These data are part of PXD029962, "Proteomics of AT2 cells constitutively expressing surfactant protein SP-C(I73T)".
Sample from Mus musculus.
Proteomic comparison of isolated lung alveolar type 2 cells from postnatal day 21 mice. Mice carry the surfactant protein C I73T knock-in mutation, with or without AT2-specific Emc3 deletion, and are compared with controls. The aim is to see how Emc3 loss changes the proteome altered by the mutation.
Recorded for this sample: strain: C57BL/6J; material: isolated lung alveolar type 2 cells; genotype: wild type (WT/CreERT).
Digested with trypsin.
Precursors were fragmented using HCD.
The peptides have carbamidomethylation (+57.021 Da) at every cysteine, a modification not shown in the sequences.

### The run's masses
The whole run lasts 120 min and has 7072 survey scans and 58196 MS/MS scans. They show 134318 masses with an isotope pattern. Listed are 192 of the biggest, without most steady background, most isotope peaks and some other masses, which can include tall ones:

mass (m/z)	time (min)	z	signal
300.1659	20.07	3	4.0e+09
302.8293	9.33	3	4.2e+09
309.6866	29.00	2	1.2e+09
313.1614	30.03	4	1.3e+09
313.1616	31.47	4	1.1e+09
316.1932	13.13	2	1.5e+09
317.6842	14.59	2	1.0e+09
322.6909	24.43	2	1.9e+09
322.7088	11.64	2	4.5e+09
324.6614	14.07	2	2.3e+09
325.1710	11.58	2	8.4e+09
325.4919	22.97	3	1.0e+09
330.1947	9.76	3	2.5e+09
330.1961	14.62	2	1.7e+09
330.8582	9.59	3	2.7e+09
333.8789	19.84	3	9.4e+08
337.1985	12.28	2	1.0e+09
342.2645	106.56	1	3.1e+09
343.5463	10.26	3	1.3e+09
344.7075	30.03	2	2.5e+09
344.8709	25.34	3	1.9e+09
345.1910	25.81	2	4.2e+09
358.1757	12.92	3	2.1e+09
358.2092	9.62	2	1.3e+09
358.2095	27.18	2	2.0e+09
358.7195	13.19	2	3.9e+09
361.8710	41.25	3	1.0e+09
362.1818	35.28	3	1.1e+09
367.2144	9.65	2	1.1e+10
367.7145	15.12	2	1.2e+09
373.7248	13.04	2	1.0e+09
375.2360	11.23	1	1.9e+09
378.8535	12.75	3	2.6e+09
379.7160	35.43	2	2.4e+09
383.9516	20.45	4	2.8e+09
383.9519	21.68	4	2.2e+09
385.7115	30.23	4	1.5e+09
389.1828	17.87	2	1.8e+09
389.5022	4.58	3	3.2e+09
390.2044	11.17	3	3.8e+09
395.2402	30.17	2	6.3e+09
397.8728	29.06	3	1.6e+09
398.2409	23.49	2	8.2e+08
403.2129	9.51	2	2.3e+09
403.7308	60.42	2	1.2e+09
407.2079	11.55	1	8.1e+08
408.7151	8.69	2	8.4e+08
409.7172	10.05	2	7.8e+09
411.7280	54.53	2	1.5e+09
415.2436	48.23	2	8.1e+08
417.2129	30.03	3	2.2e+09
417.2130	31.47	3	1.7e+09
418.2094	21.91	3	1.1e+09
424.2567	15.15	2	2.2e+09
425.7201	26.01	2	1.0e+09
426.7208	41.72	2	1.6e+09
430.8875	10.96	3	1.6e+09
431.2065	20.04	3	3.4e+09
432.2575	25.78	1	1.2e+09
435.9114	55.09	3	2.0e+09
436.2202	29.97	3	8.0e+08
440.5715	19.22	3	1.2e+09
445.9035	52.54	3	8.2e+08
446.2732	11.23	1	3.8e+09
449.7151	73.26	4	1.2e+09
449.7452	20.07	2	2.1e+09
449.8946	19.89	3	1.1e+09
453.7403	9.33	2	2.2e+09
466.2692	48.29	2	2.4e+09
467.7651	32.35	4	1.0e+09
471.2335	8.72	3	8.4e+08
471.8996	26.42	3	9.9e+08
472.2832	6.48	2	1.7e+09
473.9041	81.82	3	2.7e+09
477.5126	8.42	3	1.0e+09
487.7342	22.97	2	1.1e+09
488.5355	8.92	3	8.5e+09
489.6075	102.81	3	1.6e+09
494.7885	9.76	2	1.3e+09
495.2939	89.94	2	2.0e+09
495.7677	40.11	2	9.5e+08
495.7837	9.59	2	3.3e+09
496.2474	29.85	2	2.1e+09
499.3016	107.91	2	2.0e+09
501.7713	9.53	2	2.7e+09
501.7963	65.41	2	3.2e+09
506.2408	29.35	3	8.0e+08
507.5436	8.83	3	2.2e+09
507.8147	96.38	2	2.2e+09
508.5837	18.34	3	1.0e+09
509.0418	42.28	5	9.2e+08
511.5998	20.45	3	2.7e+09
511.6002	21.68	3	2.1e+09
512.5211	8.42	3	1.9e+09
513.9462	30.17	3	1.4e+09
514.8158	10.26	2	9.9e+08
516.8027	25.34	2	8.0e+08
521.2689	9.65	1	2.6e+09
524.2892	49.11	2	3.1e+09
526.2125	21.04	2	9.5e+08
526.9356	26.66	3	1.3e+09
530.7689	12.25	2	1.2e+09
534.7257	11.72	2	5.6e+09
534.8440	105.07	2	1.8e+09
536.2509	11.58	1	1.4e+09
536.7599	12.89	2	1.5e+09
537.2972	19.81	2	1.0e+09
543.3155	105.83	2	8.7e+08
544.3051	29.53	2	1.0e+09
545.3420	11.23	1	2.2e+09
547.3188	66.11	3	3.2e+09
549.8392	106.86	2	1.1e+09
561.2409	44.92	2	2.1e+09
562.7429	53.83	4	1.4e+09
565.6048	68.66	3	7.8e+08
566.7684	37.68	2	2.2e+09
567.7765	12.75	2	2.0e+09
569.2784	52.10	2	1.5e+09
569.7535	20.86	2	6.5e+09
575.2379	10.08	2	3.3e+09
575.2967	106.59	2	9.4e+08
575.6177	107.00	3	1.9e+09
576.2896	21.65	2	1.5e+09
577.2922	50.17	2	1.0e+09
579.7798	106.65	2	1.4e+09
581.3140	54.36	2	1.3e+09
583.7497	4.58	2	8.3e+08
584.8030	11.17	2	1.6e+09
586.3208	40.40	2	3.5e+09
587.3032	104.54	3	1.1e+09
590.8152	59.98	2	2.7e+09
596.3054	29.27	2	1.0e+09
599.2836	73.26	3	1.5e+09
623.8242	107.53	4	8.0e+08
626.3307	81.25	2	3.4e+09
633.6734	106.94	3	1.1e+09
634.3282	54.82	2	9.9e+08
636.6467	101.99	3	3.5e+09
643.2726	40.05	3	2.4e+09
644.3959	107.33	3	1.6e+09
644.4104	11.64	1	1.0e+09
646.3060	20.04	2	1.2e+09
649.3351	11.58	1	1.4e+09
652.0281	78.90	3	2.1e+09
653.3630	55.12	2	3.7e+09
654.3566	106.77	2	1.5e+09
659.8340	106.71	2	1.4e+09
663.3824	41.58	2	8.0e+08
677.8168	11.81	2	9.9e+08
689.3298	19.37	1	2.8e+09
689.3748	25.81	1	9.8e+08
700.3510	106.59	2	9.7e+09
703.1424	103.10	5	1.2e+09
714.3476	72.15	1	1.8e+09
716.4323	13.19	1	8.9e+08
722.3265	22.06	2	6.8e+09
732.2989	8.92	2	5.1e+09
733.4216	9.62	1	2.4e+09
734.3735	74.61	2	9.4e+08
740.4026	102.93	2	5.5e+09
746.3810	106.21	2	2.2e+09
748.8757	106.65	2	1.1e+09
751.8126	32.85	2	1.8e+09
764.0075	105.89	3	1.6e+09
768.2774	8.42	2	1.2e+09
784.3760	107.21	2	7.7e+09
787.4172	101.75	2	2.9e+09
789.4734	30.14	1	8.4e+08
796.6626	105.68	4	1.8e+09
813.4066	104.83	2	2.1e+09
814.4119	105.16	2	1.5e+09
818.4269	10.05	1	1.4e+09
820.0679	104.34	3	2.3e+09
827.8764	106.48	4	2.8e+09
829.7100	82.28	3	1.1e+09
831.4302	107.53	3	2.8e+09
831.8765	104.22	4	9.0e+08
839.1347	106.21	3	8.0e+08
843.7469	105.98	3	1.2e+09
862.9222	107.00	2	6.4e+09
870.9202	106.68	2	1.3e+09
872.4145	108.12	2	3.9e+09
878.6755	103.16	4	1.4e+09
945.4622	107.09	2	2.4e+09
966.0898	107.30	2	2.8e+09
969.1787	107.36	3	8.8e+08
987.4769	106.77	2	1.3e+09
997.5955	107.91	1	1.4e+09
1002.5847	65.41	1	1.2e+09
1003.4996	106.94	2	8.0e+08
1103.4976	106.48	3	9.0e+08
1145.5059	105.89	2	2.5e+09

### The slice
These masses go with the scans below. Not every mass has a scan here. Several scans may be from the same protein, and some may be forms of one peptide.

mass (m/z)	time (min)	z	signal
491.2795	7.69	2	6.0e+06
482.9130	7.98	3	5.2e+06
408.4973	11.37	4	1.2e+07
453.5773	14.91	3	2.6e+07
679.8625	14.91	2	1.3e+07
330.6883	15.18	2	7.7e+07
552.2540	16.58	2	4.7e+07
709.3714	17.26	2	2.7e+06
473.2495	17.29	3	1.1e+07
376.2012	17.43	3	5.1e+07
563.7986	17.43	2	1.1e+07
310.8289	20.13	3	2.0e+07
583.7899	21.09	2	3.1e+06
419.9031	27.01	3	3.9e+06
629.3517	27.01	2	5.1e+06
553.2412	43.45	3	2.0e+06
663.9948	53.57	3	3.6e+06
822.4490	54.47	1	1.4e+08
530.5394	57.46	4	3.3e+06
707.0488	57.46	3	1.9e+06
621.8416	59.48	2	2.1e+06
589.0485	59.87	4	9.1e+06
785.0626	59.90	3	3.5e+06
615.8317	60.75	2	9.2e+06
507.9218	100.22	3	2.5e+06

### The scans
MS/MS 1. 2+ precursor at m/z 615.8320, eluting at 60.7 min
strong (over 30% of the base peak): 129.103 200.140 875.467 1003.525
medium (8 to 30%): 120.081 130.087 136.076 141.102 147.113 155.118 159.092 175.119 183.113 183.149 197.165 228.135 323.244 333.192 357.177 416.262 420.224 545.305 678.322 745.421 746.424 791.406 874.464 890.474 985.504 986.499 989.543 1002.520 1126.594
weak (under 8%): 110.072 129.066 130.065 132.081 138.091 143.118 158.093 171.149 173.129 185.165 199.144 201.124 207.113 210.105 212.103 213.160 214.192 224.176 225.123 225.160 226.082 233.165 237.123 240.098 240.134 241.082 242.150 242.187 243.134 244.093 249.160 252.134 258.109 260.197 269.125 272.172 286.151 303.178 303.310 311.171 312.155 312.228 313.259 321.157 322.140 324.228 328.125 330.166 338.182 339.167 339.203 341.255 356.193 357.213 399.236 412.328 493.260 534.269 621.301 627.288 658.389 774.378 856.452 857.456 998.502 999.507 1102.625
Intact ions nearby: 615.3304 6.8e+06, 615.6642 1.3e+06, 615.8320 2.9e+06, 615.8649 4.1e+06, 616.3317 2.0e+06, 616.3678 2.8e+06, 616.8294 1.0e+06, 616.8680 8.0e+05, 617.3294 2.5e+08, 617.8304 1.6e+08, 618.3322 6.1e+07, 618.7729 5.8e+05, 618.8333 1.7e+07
Proposed peptide: NLQESLELQR via the M+1 peak (0.99)
Protein: Ciliary rootlet coiled-coil protein 2 (Crocc2, F6XLV1)
Fragment ions: 200.140 [a2], 875.467 [y7 M+1], 1003.525 [y8 M+1], 746.424 [y6 M+1], 175.119 [y1], 745.421 [y6], 416.262 [y3], 874.464 [y7], 986.499 [y8-NH3 M+1], 228.135 [b2], 545.305 [y4], 985.504 [y8-NH3], 1002.520 [y8], 356.193 [b3], 857.456 [y7-H2O M+1], 658.389 [y5], 338.182 [b3-H2O], 303.178 [y2], 286.151 [y2-NH3], 158.093 [y1-NH3], 339.167 [b3-NH3], 399.236 [y3-NH3], 330.166 [int(ESL)], 856.452 [y7-H2O], 312.155 [int(ESL-H2O)]

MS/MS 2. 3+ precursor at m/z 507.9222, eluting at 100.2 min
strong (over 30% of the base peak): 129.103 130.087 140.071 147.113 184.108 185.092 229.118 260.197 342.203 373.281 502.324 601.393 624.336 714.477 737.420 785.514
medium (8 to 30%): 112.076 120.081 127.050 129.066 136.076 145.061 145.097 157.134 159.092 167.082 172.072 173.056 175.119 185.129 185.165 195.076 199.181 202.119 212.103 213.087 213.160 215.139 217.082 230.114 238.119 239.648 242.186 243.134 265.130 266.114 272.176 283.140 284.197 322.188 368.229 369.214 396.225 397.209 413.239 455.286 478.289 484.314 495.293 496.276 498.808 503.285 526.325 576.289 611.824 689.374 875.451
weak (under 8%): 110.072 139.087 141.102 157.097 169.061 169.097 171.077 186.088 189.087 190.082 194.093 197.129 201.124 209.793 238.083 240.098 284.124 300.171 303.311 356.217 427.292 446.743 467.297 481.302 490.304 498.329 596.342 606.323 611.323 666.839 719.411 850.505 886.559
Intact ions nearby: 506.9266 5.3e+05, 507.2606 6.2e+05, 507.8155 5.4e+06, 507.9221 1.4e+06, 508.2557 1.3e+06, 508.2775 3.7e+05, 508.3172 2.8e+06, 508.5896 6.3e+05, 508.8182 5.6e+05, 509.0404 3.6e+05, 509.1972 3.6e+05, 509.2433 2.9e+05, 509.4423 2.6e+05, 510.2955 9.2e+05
Proposed peptide: DGQSELWIDRFR (0.90)
Protein: Uncharacterized protein C1orf87 homolog (Gm12695, A2AGB2)
Fragment ions: 175.119 [y1], 159.092 [immonium W], 689.374 [y5-NH3], 120.081 [immonium F], 478.289 [y3], 322.188 [y2], 239.648 [y3^2], 173.056 [b2], 611.824 [y9^2 M+1], 145.061 [a2], 576.289 [y4-NH3], 503.285 [y7^2], 875.451 [y6-NH3], 611.323 [y9^2], 446.743 [y6^2], 666.839 [y10-NH3^2]
Another precursor seems to contribute: QTALVELLK [z=2] - 147.113 [y1], 230.114 [b2], 260.197 [y2], 373.281 [y3], 502.324 [y4], 601.393 [y5], 714.477 [y6], 785.514 [y7], 886.559 [y8]

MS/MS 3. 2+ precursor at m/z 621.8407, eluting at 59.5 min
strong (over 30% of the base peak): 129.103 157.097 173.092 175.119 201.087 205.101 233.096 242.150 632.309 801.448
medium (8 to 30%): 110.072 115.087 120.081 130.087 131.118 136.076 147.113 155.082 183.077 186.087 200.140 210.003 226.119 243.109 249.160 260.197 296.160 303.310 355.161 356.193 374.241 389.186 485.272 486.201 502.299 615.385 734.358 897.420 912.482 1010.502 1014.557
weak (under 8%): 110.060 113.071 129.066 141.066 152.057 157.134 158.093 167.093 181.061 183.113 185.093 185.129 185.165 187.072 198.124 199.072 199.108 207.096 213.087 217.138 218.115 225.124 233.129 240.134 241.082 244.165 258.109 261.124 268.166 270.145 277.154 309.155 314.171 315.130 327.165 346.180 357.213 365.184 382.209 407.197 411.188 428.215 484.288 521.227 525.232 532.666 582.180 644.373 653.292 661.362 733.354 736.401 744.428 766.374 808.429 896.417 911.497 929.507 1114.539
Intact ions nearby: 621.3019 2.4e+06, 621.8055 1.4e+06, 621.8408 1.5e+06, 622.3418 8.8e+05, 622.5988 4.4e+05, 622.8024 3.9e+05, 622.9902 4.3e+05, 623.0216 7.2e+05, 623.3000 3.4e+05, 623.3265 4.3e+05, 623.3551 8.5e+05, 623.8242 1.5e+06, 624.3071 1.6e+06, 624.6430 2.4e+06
Proposed peptide: EALQGEIQNLK (0.99)
Protein: Ciliary rootlet coiled-coil protein 2 (Crocc2, F6XLV1)
Fragment ions: 129.103 [y1-H2O], 801.448 [y7], 201.087 [b2], 173.092 [a2], 147.113 [y1], 912.482 [y8-NH3], 374.241 [y3], 615.385 [y5], 183.077 [b2-H2O], 485.272 [y4-NH3], 502.299 [y4], 356.193 [int(IQN)], 130.087 [y1-NH3], 296.160 [b3-H2O], 260.197 [y2], 484.288 [y4-H2O], 314.171 [b3], 744.428 [y6], 315.130 [int(QGE)], 911.497 [y8-H2O], 428.215 [int(LQGE)], 929.507 [y8], 357.213 [y3-NH3]
Another precursor seems to contribute: TMLYTPQEMK [z=2] - 233.096 [b2], 346.180 [b3], 407.197 [y3], 632.309 [y5], 733.354 [y6], 896.417 [y7]

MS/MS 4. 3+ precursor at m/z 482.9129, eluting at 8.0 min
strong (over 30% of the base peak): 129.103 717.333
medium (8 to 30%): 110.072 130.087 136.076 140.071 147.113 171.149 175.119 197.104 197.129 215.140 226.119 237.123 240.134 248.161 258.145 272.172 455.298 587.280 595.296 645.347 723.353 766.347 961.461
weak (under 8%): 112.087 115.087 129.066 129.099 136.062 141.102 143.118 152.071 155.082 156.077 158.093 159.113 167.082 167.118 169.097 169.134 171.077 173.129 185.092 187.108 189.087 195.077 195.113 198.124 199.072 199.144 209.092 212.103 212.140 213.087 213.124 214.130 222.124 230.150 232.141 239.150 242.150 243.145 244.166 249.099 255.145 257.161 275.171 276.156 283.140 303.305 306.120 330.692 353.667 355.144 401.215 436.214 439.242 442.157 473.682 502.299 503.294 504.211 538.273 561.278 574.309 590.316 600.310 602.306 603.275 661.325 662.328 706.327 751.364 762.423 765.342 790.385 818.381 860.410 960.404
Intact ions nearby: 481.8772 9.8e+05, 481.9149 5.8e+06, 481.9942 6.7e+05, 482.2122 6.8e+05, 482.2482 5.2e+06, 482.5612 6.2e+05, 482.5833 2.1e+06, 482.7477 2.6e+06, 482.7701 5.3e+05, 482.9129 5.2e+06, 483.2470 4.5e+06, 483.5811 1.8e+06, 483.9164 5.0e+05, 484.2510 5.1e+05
Proposed peptide: VSGNKTDQDNIQK (0.99)
Protein: Rho GTPase-activating protein 5 (Arhgap5, P97393)
Fragment ions: 129.103 [y1-H2O], 147.113 [y1], 130.087 [y1-NH3], 258.145 [y2-NH3], 226.119 [b3-H2O], 961.461 [y8], 257.161 [y2-H2O], 159.113 [a2], 860.410 [y7], 187.108 [b2], 275.171 [y2], 502.299 [y4], 602.306 [y10^2], 169.097 [b2-H2O]

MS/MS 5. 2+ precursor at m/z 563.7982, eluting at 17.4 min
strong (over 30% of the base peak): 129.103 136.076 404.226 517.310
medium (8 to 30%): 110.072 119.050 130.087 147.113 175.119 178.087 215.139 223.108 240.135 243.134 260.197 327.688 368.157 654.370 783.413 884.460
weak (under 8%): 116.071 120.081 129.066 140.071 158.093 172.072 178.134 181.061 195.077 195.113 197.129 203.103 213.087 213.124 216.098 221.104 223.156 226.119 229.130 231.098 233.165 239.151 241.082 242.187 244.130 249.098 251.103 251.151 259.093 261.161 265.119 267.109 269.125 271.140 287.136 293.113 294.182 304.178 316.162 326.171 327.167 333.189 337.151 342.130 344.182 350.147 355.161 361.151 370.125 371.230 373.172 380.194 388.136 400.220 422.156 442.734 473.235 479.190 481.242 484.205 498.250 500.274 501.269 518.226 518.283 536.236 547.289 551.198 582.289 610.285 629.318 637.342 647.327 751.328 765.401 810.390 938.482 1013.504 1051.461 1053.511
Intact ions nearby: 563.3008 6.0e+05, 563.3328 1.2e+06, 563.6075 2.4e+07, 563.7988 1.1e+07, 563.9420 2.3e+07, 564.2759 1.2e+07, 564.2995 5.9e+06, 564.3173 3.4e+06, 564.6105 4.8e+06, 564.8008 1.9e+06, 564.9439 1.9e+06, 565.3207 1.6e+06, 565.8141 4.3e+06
Proposed peptide: LETEHLASAR (0.99)
Protein: Ciliary rootlet coiled-coil protein 2 (Crocc2, F6XLV1)
Fragment ions: 517.310 [y5], 404.226 [y4], 654.370 [y6], 175.119 [y1], 215.139 [a2], 884.460 [y8], 110.072 [immonium H], 243.134 [b2], 327.688 [y6^2], 783.413 [y7], 368.157 [int(TEH)], 333.189 [y3], 158.093 [y1-NH3], 1013.504 [y9], 326.171 [b3-H2O], 582.289 [a5], 610.285 [b5], 498.250 [y9-H2O^2], 481.242 [int(TEHL)], 350.147 [int(TEH-H2O)], 344.182 [b3], 380.194 [int(EHL)], 316.162 [y3-NH3], 229.130 [y2-NH3], 765.401 [y7-H2O], 442.734 [y8^2], 637.342 [y6-NH3]

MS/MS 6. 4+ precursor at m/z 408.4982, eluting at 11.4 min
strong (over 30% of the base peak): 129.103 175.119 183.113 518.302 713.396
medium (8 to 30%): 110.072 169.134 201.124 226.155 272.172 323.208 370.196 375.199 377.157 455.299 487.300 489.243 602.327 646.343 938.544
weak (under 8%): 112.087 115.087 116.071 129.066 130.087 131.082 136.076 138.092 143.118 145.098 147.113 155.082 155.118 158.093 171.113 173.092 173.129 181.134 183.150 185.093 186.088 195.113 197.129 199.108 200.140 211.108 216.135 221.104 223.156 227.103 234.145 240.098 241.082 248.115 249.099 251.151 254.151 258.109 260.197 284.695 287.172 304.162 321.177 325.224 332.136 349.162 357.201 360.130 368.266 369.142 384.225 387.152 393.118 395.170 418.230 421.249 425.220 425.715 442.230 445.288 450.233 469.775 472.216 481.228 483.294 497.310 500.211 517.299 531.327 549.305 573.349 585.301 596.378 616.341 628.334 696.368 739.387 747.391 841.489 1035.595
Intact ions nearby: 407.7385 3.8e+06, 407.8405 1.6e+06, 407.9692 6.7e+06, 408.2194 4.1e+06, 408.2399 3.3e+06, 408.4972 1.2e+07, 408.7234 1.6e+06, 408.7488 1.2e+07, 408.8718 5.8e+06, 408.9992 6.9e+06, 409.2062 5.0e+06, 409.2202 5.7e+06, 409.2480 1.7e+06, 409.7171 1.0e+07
Proposed peptide: LSAKPVPPKPESKPR (0.99)
Protein: High mobility group nucleosome-binding domain-containing protein 3 (Hmgn3, Q9DCB1)
Fragment ions: 713.396 [y6], 183.113 [b2-H2O], 518.302 [y9^2], 175.119 [y1], 323.208 [int(PPK)], 487.300 [y4], 201.124 [b2], 938.544 [y8], 272.172 [y2], 158.093 [y1-NH3], 357.201 [y6^2], 173.129 [a2], 616.341 [y5], 596.378 [b6], 469.775 [y8^2], 1035.595 [y9], 841.489 [y7], 384.225 [int(SAKP)], 254.151 [b3-H2O], 421.249 [y7^2], 325.224 [int(KPV)], 442.230 [int(KPES)], 696.368 [y6-NH3], 497.310 [b5], 549.305 [int(PPKPE)], 287.172 [int(SAK)], 112.087 [immonium R-NH3]

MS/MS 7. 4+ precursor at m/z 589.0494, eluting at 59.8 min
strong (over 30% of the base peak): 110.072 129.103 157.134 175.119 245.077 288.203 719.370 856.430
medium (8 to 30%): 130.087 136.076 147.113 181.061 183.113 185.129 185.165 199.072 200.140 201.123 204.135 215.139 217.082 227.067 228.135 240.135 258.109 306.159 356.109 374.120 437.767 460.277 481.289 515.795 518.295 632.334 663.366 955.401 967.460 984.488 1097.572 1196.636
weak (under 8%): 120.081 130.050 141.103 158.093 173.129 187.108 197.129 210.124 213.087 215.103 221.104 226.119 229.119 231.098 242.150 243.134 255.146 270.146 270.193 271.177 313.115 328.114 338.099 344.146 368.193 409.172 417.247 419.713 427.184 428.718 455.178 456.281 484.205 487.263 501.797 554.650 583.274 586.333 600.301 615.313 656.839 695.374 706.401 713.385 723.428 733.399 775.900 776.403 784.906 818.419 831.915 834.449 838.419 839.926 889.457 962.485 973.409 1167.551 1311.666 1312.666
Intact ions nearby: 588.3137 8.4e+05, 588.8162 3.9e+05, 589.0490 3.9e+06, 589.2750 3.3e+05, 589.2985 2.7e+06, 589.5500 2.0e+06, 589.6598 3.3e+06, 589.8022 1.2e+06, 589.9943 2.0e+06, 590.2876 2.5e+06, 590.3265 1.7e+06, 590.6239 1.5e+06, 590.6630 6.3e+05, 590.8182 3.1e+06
Proposed peptide: ALEDEVQEKDVLQHSNTELR (0.99)
Protein: Ciliary rootlet coiled-coil protein 2 (Crocc2, F6XLV1)
Fragment ions: 157.134 [a2], 719.370 [y6], 288.203 [y2], 856.430 [y7], 110.072 [immonium H], 245.077 [int(ED)], 175.119 [y1], 984.488 [y8], 185.129 [b2], 227.067 [int(ED-H2O)], 374.120 [int(EDE)], 1097.572 [y9], 217.082 [int(ED-CO)], 632.334 [y5], 356.109 [int(EDE-H2O)], 228.135 [int(VQ)], 201.123 [int(EV-CO)], 200.140 [int(VQ-CO)], 1196.636 [y10], 258.109 [int(QE)], 215.139 [int(LE-CO)], 967.460 [y8-NH3], 518.295 [y4], 229.119 [int(EV)], 839.926 [y14-H2O^2], 158.093 [y1-NH3], 428.718 [y7^2], 187.108 [int(DV-CO)], 889.457 [y15-H2O^2], 344.146 [int(DEV)], 243.134 [int(LE)], 242.150 [int(LQ)], 417.247 [y3], 776.403 [y13-H2O^2 M+1], 1312.666 [y11 M+1], 1311.666 [y11], 271.177 [y2-NH3], 838.419 [y7-H2O], 215.103 [int(DV)], 615.313 [y5-NH3], 784.906 [y13^2], 231.098 [int(TE)], 775.900 [y13-H2O^2], 270.193 [y2-H2O], 419.713 [y7-H2O^2], 213.087 [int(TE-H2O)], 456.281 [int(KDVL)]

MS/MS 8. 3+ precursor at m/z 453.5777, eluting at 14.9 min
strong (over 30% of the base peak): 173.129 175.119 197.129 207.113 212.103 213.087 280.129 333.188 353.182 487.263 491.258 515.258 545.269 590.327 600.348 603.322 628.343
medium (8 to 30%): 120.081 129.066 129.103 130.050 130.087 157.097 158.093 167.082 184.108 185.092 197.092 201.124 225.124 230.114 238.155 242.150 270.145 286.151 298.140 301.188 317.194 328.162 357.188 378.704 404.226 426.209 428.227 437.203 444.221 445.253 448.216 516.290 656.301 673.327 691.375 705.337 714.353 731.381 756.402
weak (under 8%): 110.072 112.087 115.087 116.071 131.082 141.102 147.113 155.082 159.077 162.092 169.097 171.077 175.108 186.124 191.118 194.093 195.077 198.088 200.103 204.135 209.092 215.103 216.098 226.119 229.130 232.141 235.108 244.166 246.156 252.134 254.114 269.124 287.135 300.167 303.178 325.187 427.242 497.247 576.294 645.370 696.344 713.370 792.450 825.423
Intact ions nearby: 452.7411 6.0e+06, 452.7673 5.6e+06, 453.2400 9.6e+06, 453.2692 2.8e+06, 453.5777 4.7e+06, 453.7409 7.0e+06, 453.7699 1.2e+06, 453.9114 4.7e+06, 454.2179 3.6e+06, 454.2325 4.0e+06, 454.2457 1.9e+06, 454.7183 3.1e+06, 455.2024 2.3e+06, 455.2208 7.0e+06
Proposed peptide: RAESALQSAQAAR (0.99)
Protein: Ciliary rootlet coiled-coil protein 2 (Crocc2, F6XLV1)
Fragment ions: 515.258 [b5], 603.322 [y6], 175.119 [y1], 487.263 [a5], 628.343 [b6], 600.348 [a6], 445.253 [y4], 444.221 [b4], 516.290 [y5], 317.194 [y3], 158.093 [y1-NH3], 731.381 [y7], 714.353 [y7-NH3], 357.188 [b3], 428.227 [y4-NH3], 426.209 [b4-H2O], 378.704 [b7^2], 756.402 [b7], 246.156 [y2], 713.370 [y7-H2O], 300.167 [y3-NH3], 497.247 [b5-H2O], 287.135 [int(QSA)], 269.124 [int(QSA-H2O)], 229.130 [y2-NH3], 427.242 [y4-H2O], 825.423 [b8-H2O], 112.087 [immonium R-NH3]
Another precursor seems to contribute: SFQPDTGR [z=2] - 232.141 [y2], 235.108 [b2], 333.188 [y3], 448.216 [y4], 545.269 [y5], 673.327 [y6]

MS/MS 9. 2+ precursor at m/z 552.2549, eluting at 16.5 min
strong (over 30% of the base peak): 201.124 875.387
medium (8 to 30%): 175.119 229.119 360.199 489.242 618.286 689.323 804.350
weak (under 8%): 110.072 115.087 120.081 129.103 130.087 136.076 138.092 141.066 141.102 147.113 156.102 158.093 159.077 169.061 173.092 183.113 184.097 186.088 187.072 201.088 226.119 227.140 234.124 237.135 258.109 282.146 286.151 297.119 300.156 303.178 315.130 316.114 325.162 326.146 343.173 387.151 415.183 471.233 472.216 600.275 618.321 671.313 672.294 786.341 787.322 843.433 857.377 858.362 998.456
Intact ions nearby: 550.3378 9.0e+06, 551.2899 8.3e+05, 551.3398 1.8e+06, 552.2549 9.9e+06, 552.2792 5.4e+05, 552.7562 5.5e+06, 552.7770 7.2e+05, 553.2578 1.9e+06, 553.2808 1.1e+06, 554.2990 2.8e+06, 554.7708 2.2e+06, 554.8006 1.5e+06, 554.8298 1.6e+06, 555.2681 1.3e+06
Proposed peptide: DLADAEEGQR (0.99)
Protein: Ciliary rootlet coiled-coil protein 2 (Crocc2, F6XLV1)
Fragment ions: 201.124 [a2], 875.387 [y8], 689.323 [y6], 804.350 [y7], 229.119 [b2], 360.199 [y3], 489.242 [y4], 618.286 [y5], 175.119 [y1], 187.072 [int(AD)], 159.077 [int(AD-CO)], 300.156 [b3], 343.173 [y3-NH3], 158.093 [y1-NH3], 600.275 [y5-H2O], 186.088 [int(GQ)], 787.322 [y7-NH3], 857.377 [y8-H2O], 286.151 [y2-NH3], 316.114 [int(DAE)], 471.233 [y4-H2O], 786.341 [y7-H2O], 258.109 [int(ADA)], 201.088 [int(AE)], 472.216 [y4-NH3], 415.183 [b4], 858.362 [y8-NH3], 282.146 [b3-H2O], 303.178 [y2], 315.130 [int(EGQ)], 297.119 [int(EGQ-H2O)], 672.294 [y6-NH3], 387.151 [int(ADAE)], 173.092 [int(AE-CO)], 671.313 [y6-H2O]

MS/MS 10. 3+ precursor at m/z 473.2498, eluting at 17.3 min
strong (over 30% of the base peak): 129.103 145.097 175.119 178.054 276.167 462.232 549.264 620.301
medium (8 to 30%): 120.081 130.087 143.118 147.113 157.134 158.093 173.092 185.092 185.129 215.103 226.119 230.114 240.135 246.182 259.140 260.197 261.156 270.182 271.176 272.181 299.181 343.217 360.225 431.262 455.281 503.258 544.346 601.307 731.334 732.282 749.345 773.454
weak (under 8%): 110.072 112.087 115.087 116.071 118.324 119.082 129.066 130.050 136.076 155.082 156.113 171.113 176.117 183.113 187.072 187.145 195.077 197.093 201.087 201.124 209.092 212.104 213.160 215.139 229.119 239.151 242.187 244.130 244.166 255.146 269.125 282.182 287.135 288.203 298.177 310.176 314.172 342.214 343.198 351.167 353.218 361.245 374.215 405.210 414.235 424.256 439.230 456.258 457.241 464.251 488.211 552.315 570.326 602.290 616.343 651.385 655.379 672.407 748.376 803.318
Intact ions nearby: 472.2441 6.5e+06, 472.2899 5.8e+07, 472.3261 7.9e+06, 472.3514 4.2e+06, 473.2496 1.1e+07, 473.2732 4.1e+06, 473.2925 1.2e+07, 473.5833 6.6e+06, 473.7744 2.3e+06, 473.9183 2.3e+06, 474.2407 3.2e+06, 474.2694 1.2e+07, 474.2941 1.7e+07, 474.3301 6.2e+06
Proposed peptide: QKLAEVEASGETR (0.99)
Protein: Ciliary rootlet coiled-coil protein 2 (Crocc2, F6XLV1)
Fragment ions: 175.119 [y1], 549.264 [y5], 620.301 [y6], 276.167 [y2], 462.232 [y4], 158.093 [y1-NH3], 749.345 [y7], 731.334 [y7-H2O], 240.135 [b2-NH3], 259.140 [y2-NH3], 552.315 [b5-H2O], 405.210 [y3], 239.151 [b2-H2O], 112.087 [immonium R-NH3], 651.385 [b6-H2O], 424.256 [b4-NH3], 314.172 [int(LAE)], 353.218 [b3-NH3], 570.326 [b5], 602.290 [y6-H2O]
Another precursor seems to contribute: TATQLAVNK [z=2] - 147.113 [y1], 173.092 [b2], 261.156 [y2], 360.225 [y3], 431.262 [y4], 544.346 [y5], 672.407 [y6], 773.454 [y7]

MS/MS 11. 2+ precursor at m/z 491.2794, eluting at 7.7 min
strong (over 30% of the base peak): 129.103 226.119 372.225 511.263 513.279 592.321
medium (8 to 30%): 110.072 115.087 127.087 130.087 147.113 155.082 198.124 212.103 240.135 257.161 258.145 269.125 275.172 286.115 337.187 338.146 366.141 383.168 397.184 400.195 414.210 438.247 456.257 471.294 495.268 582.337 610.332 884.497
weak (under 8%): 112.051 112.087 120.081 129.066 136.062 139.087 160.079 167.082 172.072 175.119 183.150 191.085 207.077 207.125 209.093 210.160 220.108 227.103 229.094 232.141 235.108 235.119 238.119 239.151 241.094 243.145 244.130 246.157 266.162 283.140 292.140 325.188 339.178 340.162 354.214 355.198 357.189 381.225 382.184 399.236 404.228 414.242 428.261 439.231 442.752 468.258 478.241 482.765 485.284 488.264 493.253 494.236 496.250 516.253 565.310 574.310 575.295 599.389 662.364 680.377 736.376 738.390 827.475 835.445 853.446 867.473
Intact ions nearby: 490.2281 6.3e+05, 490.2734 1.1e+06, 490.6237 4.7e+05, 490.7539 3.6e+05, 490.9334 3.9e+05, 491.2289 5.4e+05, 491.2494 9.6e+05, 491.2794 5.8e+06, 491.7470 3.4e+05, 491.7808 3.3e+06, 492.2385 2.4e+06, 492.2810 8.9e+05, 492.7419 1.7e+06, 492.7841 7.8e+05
Proposed peptide: KDHPKTGAK (0.60)
Protein: Amyloid beta precursor protein binding family B member 2 (Apbb2, Q9DBR4), if the peptide is right
Fragment ions: 226.119 [b2-H2O], 129.103 [y1-H2O], 130.087 [y1-NH3], 147.113 [y1], 258.145 [y3-NH3], 110.072 [immonium H], 275.172 [y3], 257.161 [y3-H2O], 244.130 [b2], 227.103 [b2-NH3], 835.445 [b8], 478.241 [b4], 482.765 [prec-NH3^2], 853.446 [y8]

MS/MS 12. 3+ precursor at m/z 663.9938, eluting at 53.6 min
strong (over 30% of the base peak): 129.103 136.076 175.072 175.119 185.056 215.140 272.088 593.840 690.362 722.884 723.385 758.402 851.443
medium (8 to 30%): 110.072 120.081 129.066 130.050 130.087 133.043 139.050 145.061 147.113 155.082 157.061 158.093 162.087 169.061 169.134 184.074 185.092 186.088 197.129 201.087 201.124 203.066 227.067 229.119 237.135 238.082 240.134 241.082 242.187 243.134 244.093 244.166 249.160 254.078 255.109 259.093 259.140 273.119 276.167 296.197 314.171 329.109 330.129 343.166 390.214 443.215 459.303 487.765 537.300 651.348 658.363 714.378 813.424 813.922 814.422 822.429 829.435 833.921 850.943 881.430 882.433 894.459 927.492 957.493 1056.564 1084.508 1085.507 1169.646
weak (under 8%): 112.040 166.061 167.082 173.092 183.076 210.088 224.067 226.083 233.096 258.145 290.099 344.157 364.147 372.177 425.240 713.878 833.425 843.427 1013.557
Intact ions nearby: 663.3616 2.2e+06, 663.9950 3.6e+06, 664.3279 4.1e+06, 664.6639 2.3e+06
Proposed peptide: DSSGQAEEIVQRPSVMTR (0.99)
Protein: Uncharacterized protein C1orf87 homolog (Gm12695, A2AGB2)
Fragment ions: 758.402 [y13^2], 175.119 [y1], 690.362 [y6], 175.072 [a2], 723.385 [y12^2 M+1], 851.443 [y15^2 M+1], 722.884 [y12^2], 185.056 [b2-H2O], 593.840 [y10^2], 272.088 [b3-H2O], 215.140 [int(EI-CO)], 658.363 [y11^2], 243.134 [int(EI)], 894.459 [y16^2], 957.493 [y8-NH3], 850.943 [y15^2], 1056.564 [y9-NH3], 273.119 [int(SGQ)], 537.300 [y9^2], 330.129 [int(AEE)], 203.066 [b2], 145.061 [int(SG)], 186.088 [int(GQ)], 201.087 [int(AE)], 814.422 [y14-NH3^2 M+1], 813.922 [y14-NH3^2], 255.109 [int(SGQ-H2O)], 329.109 [b4-H2O], 829.435 [y7-NH3], 241.082 [int(EE-H2O)], 259.093 [int(EE)], 1169.646 [y10-NH3], 822.429 [y14^2], 259.140 [y2-NH3], 487.765 [y8^2], 158.093 [y1-NH3], 714.378 [y12-H2O^2 M+1], 276.167 [y2], 813.424 [y14-H2O^2], 443.215 [int(AEEI)], 185.092 [int(PS)], 173.092 [int(AE-CO)], 183.076 [int(AE-H2O)], 344.157 [int(SGQA)], 713.878 [y12-H2O^2], 167.082 [int(PS-H2O)], 290.099 [b3], 233.096 [int(MT)], 372.177 [int(EEI)]

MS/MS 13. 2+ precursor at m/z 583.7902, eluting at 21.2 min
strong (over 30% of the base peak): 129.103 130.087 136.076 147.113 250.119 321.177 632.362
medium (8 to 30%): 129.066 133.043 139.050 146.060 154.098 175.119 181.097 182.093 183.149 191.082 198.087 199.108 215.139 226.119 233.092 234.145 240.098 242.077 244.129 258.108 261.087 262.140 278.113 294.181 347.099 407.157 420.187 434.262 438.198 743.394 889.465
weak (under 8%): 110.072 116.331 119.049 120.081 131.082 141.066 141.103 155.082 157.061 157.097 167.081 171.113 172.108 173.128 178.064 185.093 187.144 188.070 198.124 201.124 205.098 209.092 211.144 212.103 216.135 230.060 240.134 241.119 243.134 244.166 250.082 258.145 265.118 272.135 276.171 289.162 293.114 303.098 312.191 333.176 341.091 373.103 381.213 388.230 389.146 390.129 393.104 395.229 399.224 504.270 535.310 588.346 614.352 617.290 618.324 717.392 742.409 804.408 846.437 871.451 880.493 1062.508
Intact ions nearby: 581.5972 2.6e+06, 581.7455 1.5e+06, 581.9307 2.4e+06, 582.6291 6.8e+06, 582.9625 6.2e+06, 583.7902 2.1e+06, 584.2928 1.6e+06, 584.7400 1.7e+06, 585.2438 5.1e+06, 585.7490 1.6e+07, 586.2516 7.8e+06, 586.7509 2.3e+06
Proposed peptide: NYEQPTISSK (0.99)
Protein: Spermatogenesis-associated protein 6 (Spata6, Q3U6K5)
Fragment ions: 129.103 [y1-H2O], 136.076 [immonium Y], 250.119 [a2], 632.362 [y6], 321.177 [y3], 147.113 [y1], 130.087 [y1-NH3], 278.113 [b2], 743.394 [y7-NH3], 181.097 [int(PT-H2O)], 407.157 [b3], 261.087 [b2-NH3], 199.108 [int(PT)], 434.262 [y4], 226.119 [int(QP)], 234.145 [y2], 294.181 [int(PTI-H2O)], 889.465 [y8], 240.098 [int(EQ-H2O)], 215.139 [int(TI)], 258.108 [int(EQ)], 535.310 [y5], 614.352 [y6-H2O], 871.451 [y8-H2O], 742.409 [y7-H2O], 171.113 [int(PT-CO)], 265.118 [int(YE-CO)], 173.128 [int(IS-CO)], 390.129 [b3-NH3], 216.135 [y2-H2O], 198.124 [int(QP-CO)], 187.144 [int(TI-CO)], 293.114 [int(YE)], 312.191 [int(PTI)], 399.224 [int(PTIS)], 201.124 [int(IS)], 389.146 [b3-H2O]

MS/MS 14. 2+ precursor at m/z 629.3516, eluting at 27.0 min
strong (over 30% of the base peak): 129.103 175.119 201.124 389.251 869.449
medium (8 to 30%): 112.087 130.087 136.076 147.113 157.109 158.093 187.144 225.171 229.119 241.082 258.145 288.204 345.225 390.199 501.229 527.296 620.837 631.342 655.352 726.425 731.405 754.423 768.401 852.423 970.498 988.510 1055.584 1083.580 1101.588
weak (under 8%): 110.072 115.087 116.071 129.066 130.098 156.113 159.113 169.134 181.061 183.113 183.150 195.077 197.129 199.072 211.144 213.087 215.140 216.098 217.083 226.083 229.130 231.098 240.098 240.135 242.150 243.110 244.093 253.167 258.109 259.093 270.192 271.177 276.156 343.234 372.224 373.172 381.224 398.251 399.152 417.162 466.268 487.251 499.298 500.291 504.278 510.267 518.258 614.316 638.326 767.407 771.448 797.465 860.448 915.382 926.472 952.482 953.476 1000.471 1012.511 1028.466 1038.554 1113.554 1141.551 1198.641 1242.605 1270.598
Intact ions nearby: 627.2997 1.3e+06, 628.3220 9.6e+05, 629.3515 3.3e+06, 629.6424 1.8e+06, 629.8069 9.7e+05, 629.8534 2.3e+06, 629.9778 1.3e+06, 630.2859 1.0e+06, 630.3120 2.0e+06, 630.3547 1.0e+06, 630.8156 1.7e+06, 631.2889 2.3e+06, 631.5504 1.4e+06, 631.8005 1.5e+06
Proposed peptide: RLQEQVDTLR (0.99)
Protein: Ciliary rootlet coiled-coil protein 2 (Crocc2, F6XLV1)
Fragment ions: 389.251 [y3], 869.449 [b7], 175.119 [y1], 620.837 [prec-NH3^2], 852.423 [b7-NH3], 158.093 [y1-NH3], 970.498 [b8], 655.352 [b5], 754.423 [b6], 1101.588 [y9], 1055.584 [a9], 157.109 [y1-H2O], 527.296 [b4], 112.087 [immonium R-NH3], 988.510 [y8], 187.144 [int(TL-CO)], 731.405 [y6], 1083.580 [b9], 726.425 [a6], 288.204 [y2], 860.448 [y7], 242.150 [int(LQ)], 953.476 [b8-NH3], 258.109 [int(QE)], 215.140 [int(TL)], 271.177 [y2-NH3], 199.072 [int(DT-H2O)], 253.167 [b2-NH3], 499.298 [a4], 952.482 [b8-H2O], 638.326 [b5-NH3], 510.267 [b4-NH3], 217.083 [int(DT)], 197.129 [int(TL-H2O)], 487.251 [y4-NH3], 398.251 [b3], 504.278 [y4], 372.224 [y3-NH3], 270.192 [b2], 240.098 [int(QE-H2O)], 381.224 [b3-NH3]

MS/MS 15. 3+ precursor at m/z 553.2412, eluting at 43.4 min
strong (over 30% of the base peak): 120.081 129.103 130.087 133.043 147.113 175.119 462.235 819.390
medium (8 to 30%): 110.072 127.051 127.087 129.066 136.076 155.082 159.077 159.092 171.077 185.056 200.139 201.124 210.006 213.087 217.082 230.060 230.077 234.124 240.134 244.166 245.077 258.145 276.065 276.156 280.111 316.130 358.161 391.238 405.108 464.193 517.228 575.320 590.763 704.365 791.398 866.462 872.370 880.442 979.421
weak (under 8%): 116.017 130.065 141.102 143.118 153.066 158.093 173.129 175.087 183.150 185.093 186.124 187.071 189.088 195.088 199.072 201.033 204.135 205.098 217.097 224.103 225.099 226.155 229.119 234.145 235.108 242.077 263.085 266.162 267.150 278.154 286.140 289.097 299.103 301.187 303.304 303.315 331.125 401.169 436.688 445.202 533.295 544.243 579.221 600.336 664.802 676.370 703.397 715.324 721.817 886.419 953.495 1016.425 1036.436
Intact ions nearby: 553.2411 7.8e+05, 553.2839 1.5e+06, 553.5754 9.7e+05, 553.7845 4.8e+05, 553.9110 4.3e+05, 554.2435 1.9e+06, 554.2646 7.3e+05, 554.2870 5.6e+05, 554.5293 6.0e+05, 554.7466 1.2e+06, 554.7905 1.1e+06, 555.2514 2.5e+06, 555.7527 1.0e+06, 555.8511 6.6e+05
Proposed peptide: TDNFFGSPGRDCER (0.99)
Protein: Spermatogenesis-associated protein 6 (Spata6, Q3U6K5)
Fragment ions: 120.081 [immonium F], 133.043 [immonium C(cam)], 175.119 [y1], 217.082 [b2], 464.193 [y3], 872.370 [y7-NH3], 517.228 [y9^2], 590.763 [y10^2], 158.093 [y1-NH3], 189.088 [a2], 331.125 [b3], 1016.425 [y9-NH3], 199.072 [b2-H2O], 445.202 [y7^2], 436.688 [y7-NH3^2], 579.221 [y4]

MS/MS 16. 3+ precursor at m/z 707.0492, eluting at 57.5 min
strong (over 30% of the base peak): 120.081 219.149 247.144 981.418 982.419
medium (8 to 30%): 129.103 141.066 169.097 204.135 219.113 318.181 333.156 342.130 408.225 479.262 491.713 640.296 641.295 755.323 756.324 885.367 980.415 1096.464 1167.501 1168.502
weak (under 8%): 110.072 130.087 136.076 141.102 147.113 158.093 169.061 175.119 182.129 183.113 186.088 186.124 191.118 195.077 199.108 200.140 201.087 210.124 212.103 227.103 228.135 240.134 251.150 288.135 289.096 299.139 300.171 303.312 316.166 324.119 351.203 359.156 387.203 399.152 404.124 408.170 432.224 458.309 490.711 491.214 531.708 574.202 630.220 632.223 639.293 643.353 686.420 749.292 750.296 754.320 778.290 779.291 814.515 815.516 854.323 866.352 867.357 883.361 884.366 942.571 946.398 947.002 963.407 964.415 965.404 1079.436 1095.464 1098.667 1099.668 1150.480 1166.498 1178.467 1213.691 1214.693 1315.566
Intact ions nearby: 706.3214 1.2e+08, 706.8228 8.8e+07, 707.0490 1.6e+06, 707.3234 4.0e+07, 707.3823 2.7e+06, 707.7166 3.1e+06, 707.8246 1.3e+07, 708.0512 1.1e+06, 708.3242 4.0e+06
Proposed peptide: QVAEAQAAHDGVQKEVLGLR (0.90)
Protein: Ciliary rootlet coiled-coil protein 2 (Crocc2, F6XLV1)
Fragment ions: 200.140 [a2], 110.072 [immonium H], 1099.668 [y10 M+1], 158.093 [y1-NH3], 1098.667 [y10], 686.420 [y6], 228.135 [b2], 1214.693 [y11 M+1], 175.119 [y1], 210.124 [b2-H2O], 942.571 [y8], 458.309 [y4], 815.516 [y7 M+1], 1213.691 [y11], 814.515 [y7]
Another precursor seems to contribute: VFANPEDCAGFGK [z=2] - 147.113 [y1], 204.135 [y2], 247.144 [b2], 318.181 [b3], 351.203 [y3], 408.225 [y4], 432.224 [b4], 479.262 [y5], 639.293 [y6], 754.320 [y7], 883.361 [y8], 980.415 [y9]

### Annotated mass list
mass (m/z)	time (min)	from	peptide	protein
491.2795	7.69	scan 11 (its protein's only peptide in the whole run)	KDHPKTGAK (uncertain)	Apbb2, if the peptide is right (rests on one peptide)
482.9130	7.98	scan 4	VSGNKTDQDNIQK	Arhgap5
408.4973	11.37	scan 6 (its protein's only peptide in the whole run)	LSAKPVPPKPESKPR	Hmgn3 (rests on one peptide)
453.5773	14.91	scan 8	RAESALQSAQAAR	Crocc2
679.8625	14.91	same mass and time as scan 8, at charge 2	RAESALQSAQAAR	Crocc2
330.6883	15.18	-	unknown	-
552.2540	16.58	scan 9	DLADAEEGQR	Crocc2
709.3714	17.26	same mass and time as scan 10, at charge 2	QKLAEVEASGETR	Crocc2
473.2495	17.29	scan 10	QKLAEVEASGETR	Crocc2
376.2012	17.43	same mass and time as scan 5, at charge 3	LETEHLASAR	Crocc2
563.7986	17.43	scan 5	LETEHLASAR	Crocc2
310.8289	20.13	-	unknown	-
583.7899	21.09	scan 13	NYEQPTISSK	Spata6
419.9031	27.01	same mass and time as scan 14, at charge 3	RLQEQVDTLR	Crocc2
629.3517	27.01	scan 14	RLQEQVDTLR	Crocc2
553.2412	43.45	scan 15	TDNFFGSPGRDCER	Spata6
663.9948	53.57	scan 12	DSSGQAEEIVQRPSVMTR	Gm12695
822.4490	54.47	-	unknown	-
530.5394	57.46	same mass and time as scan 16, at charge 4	QVAEAQAAHDGVQKEVLGLR	Crocc2
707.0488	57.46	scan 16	QVAEAQAAHDGVQKEVLGLR	Crocc2
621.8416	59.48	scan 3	EALQGEIQNLK	Crocc2
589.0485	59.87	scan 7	ALEDEVQEKDVLQHSNTELR	Crocc2
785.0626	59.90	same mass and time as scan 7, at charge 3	ALEDEVQEKDVLQHSNTELR	Crocc2
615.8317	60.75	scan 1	NLQESLELQR via the M+1 peak	Crocc2
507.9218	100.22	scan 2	DGQSELWIDRFR	Gm12695

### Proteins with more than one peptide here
- Scans 1, 3, 5, 7, 8, 9, 10, 14 and 16: 9 peptides of Ciliary rootlet coiled-coil protein 2 (Crocc2, F6XLV1). These scans cover residues 940-950, 1094-1113, 1210-1252, 1446-1468, 1478-1487 and 1495-1504 of its 1638 residues.
- Scans 2 and 12: 2 peptides of Uncharacterized protein C1orf87 homolog (Gm12695, A2AGB2). These scans cover residues 155-172 and 467-478 of its 545 residues.
- Scans 13 and 15: 2 peptides of Spermatogenesis-associated protein 6 (Spata6, Q3U6K5). These scans cover residues 205-214 and 268-281 of its 488 residues.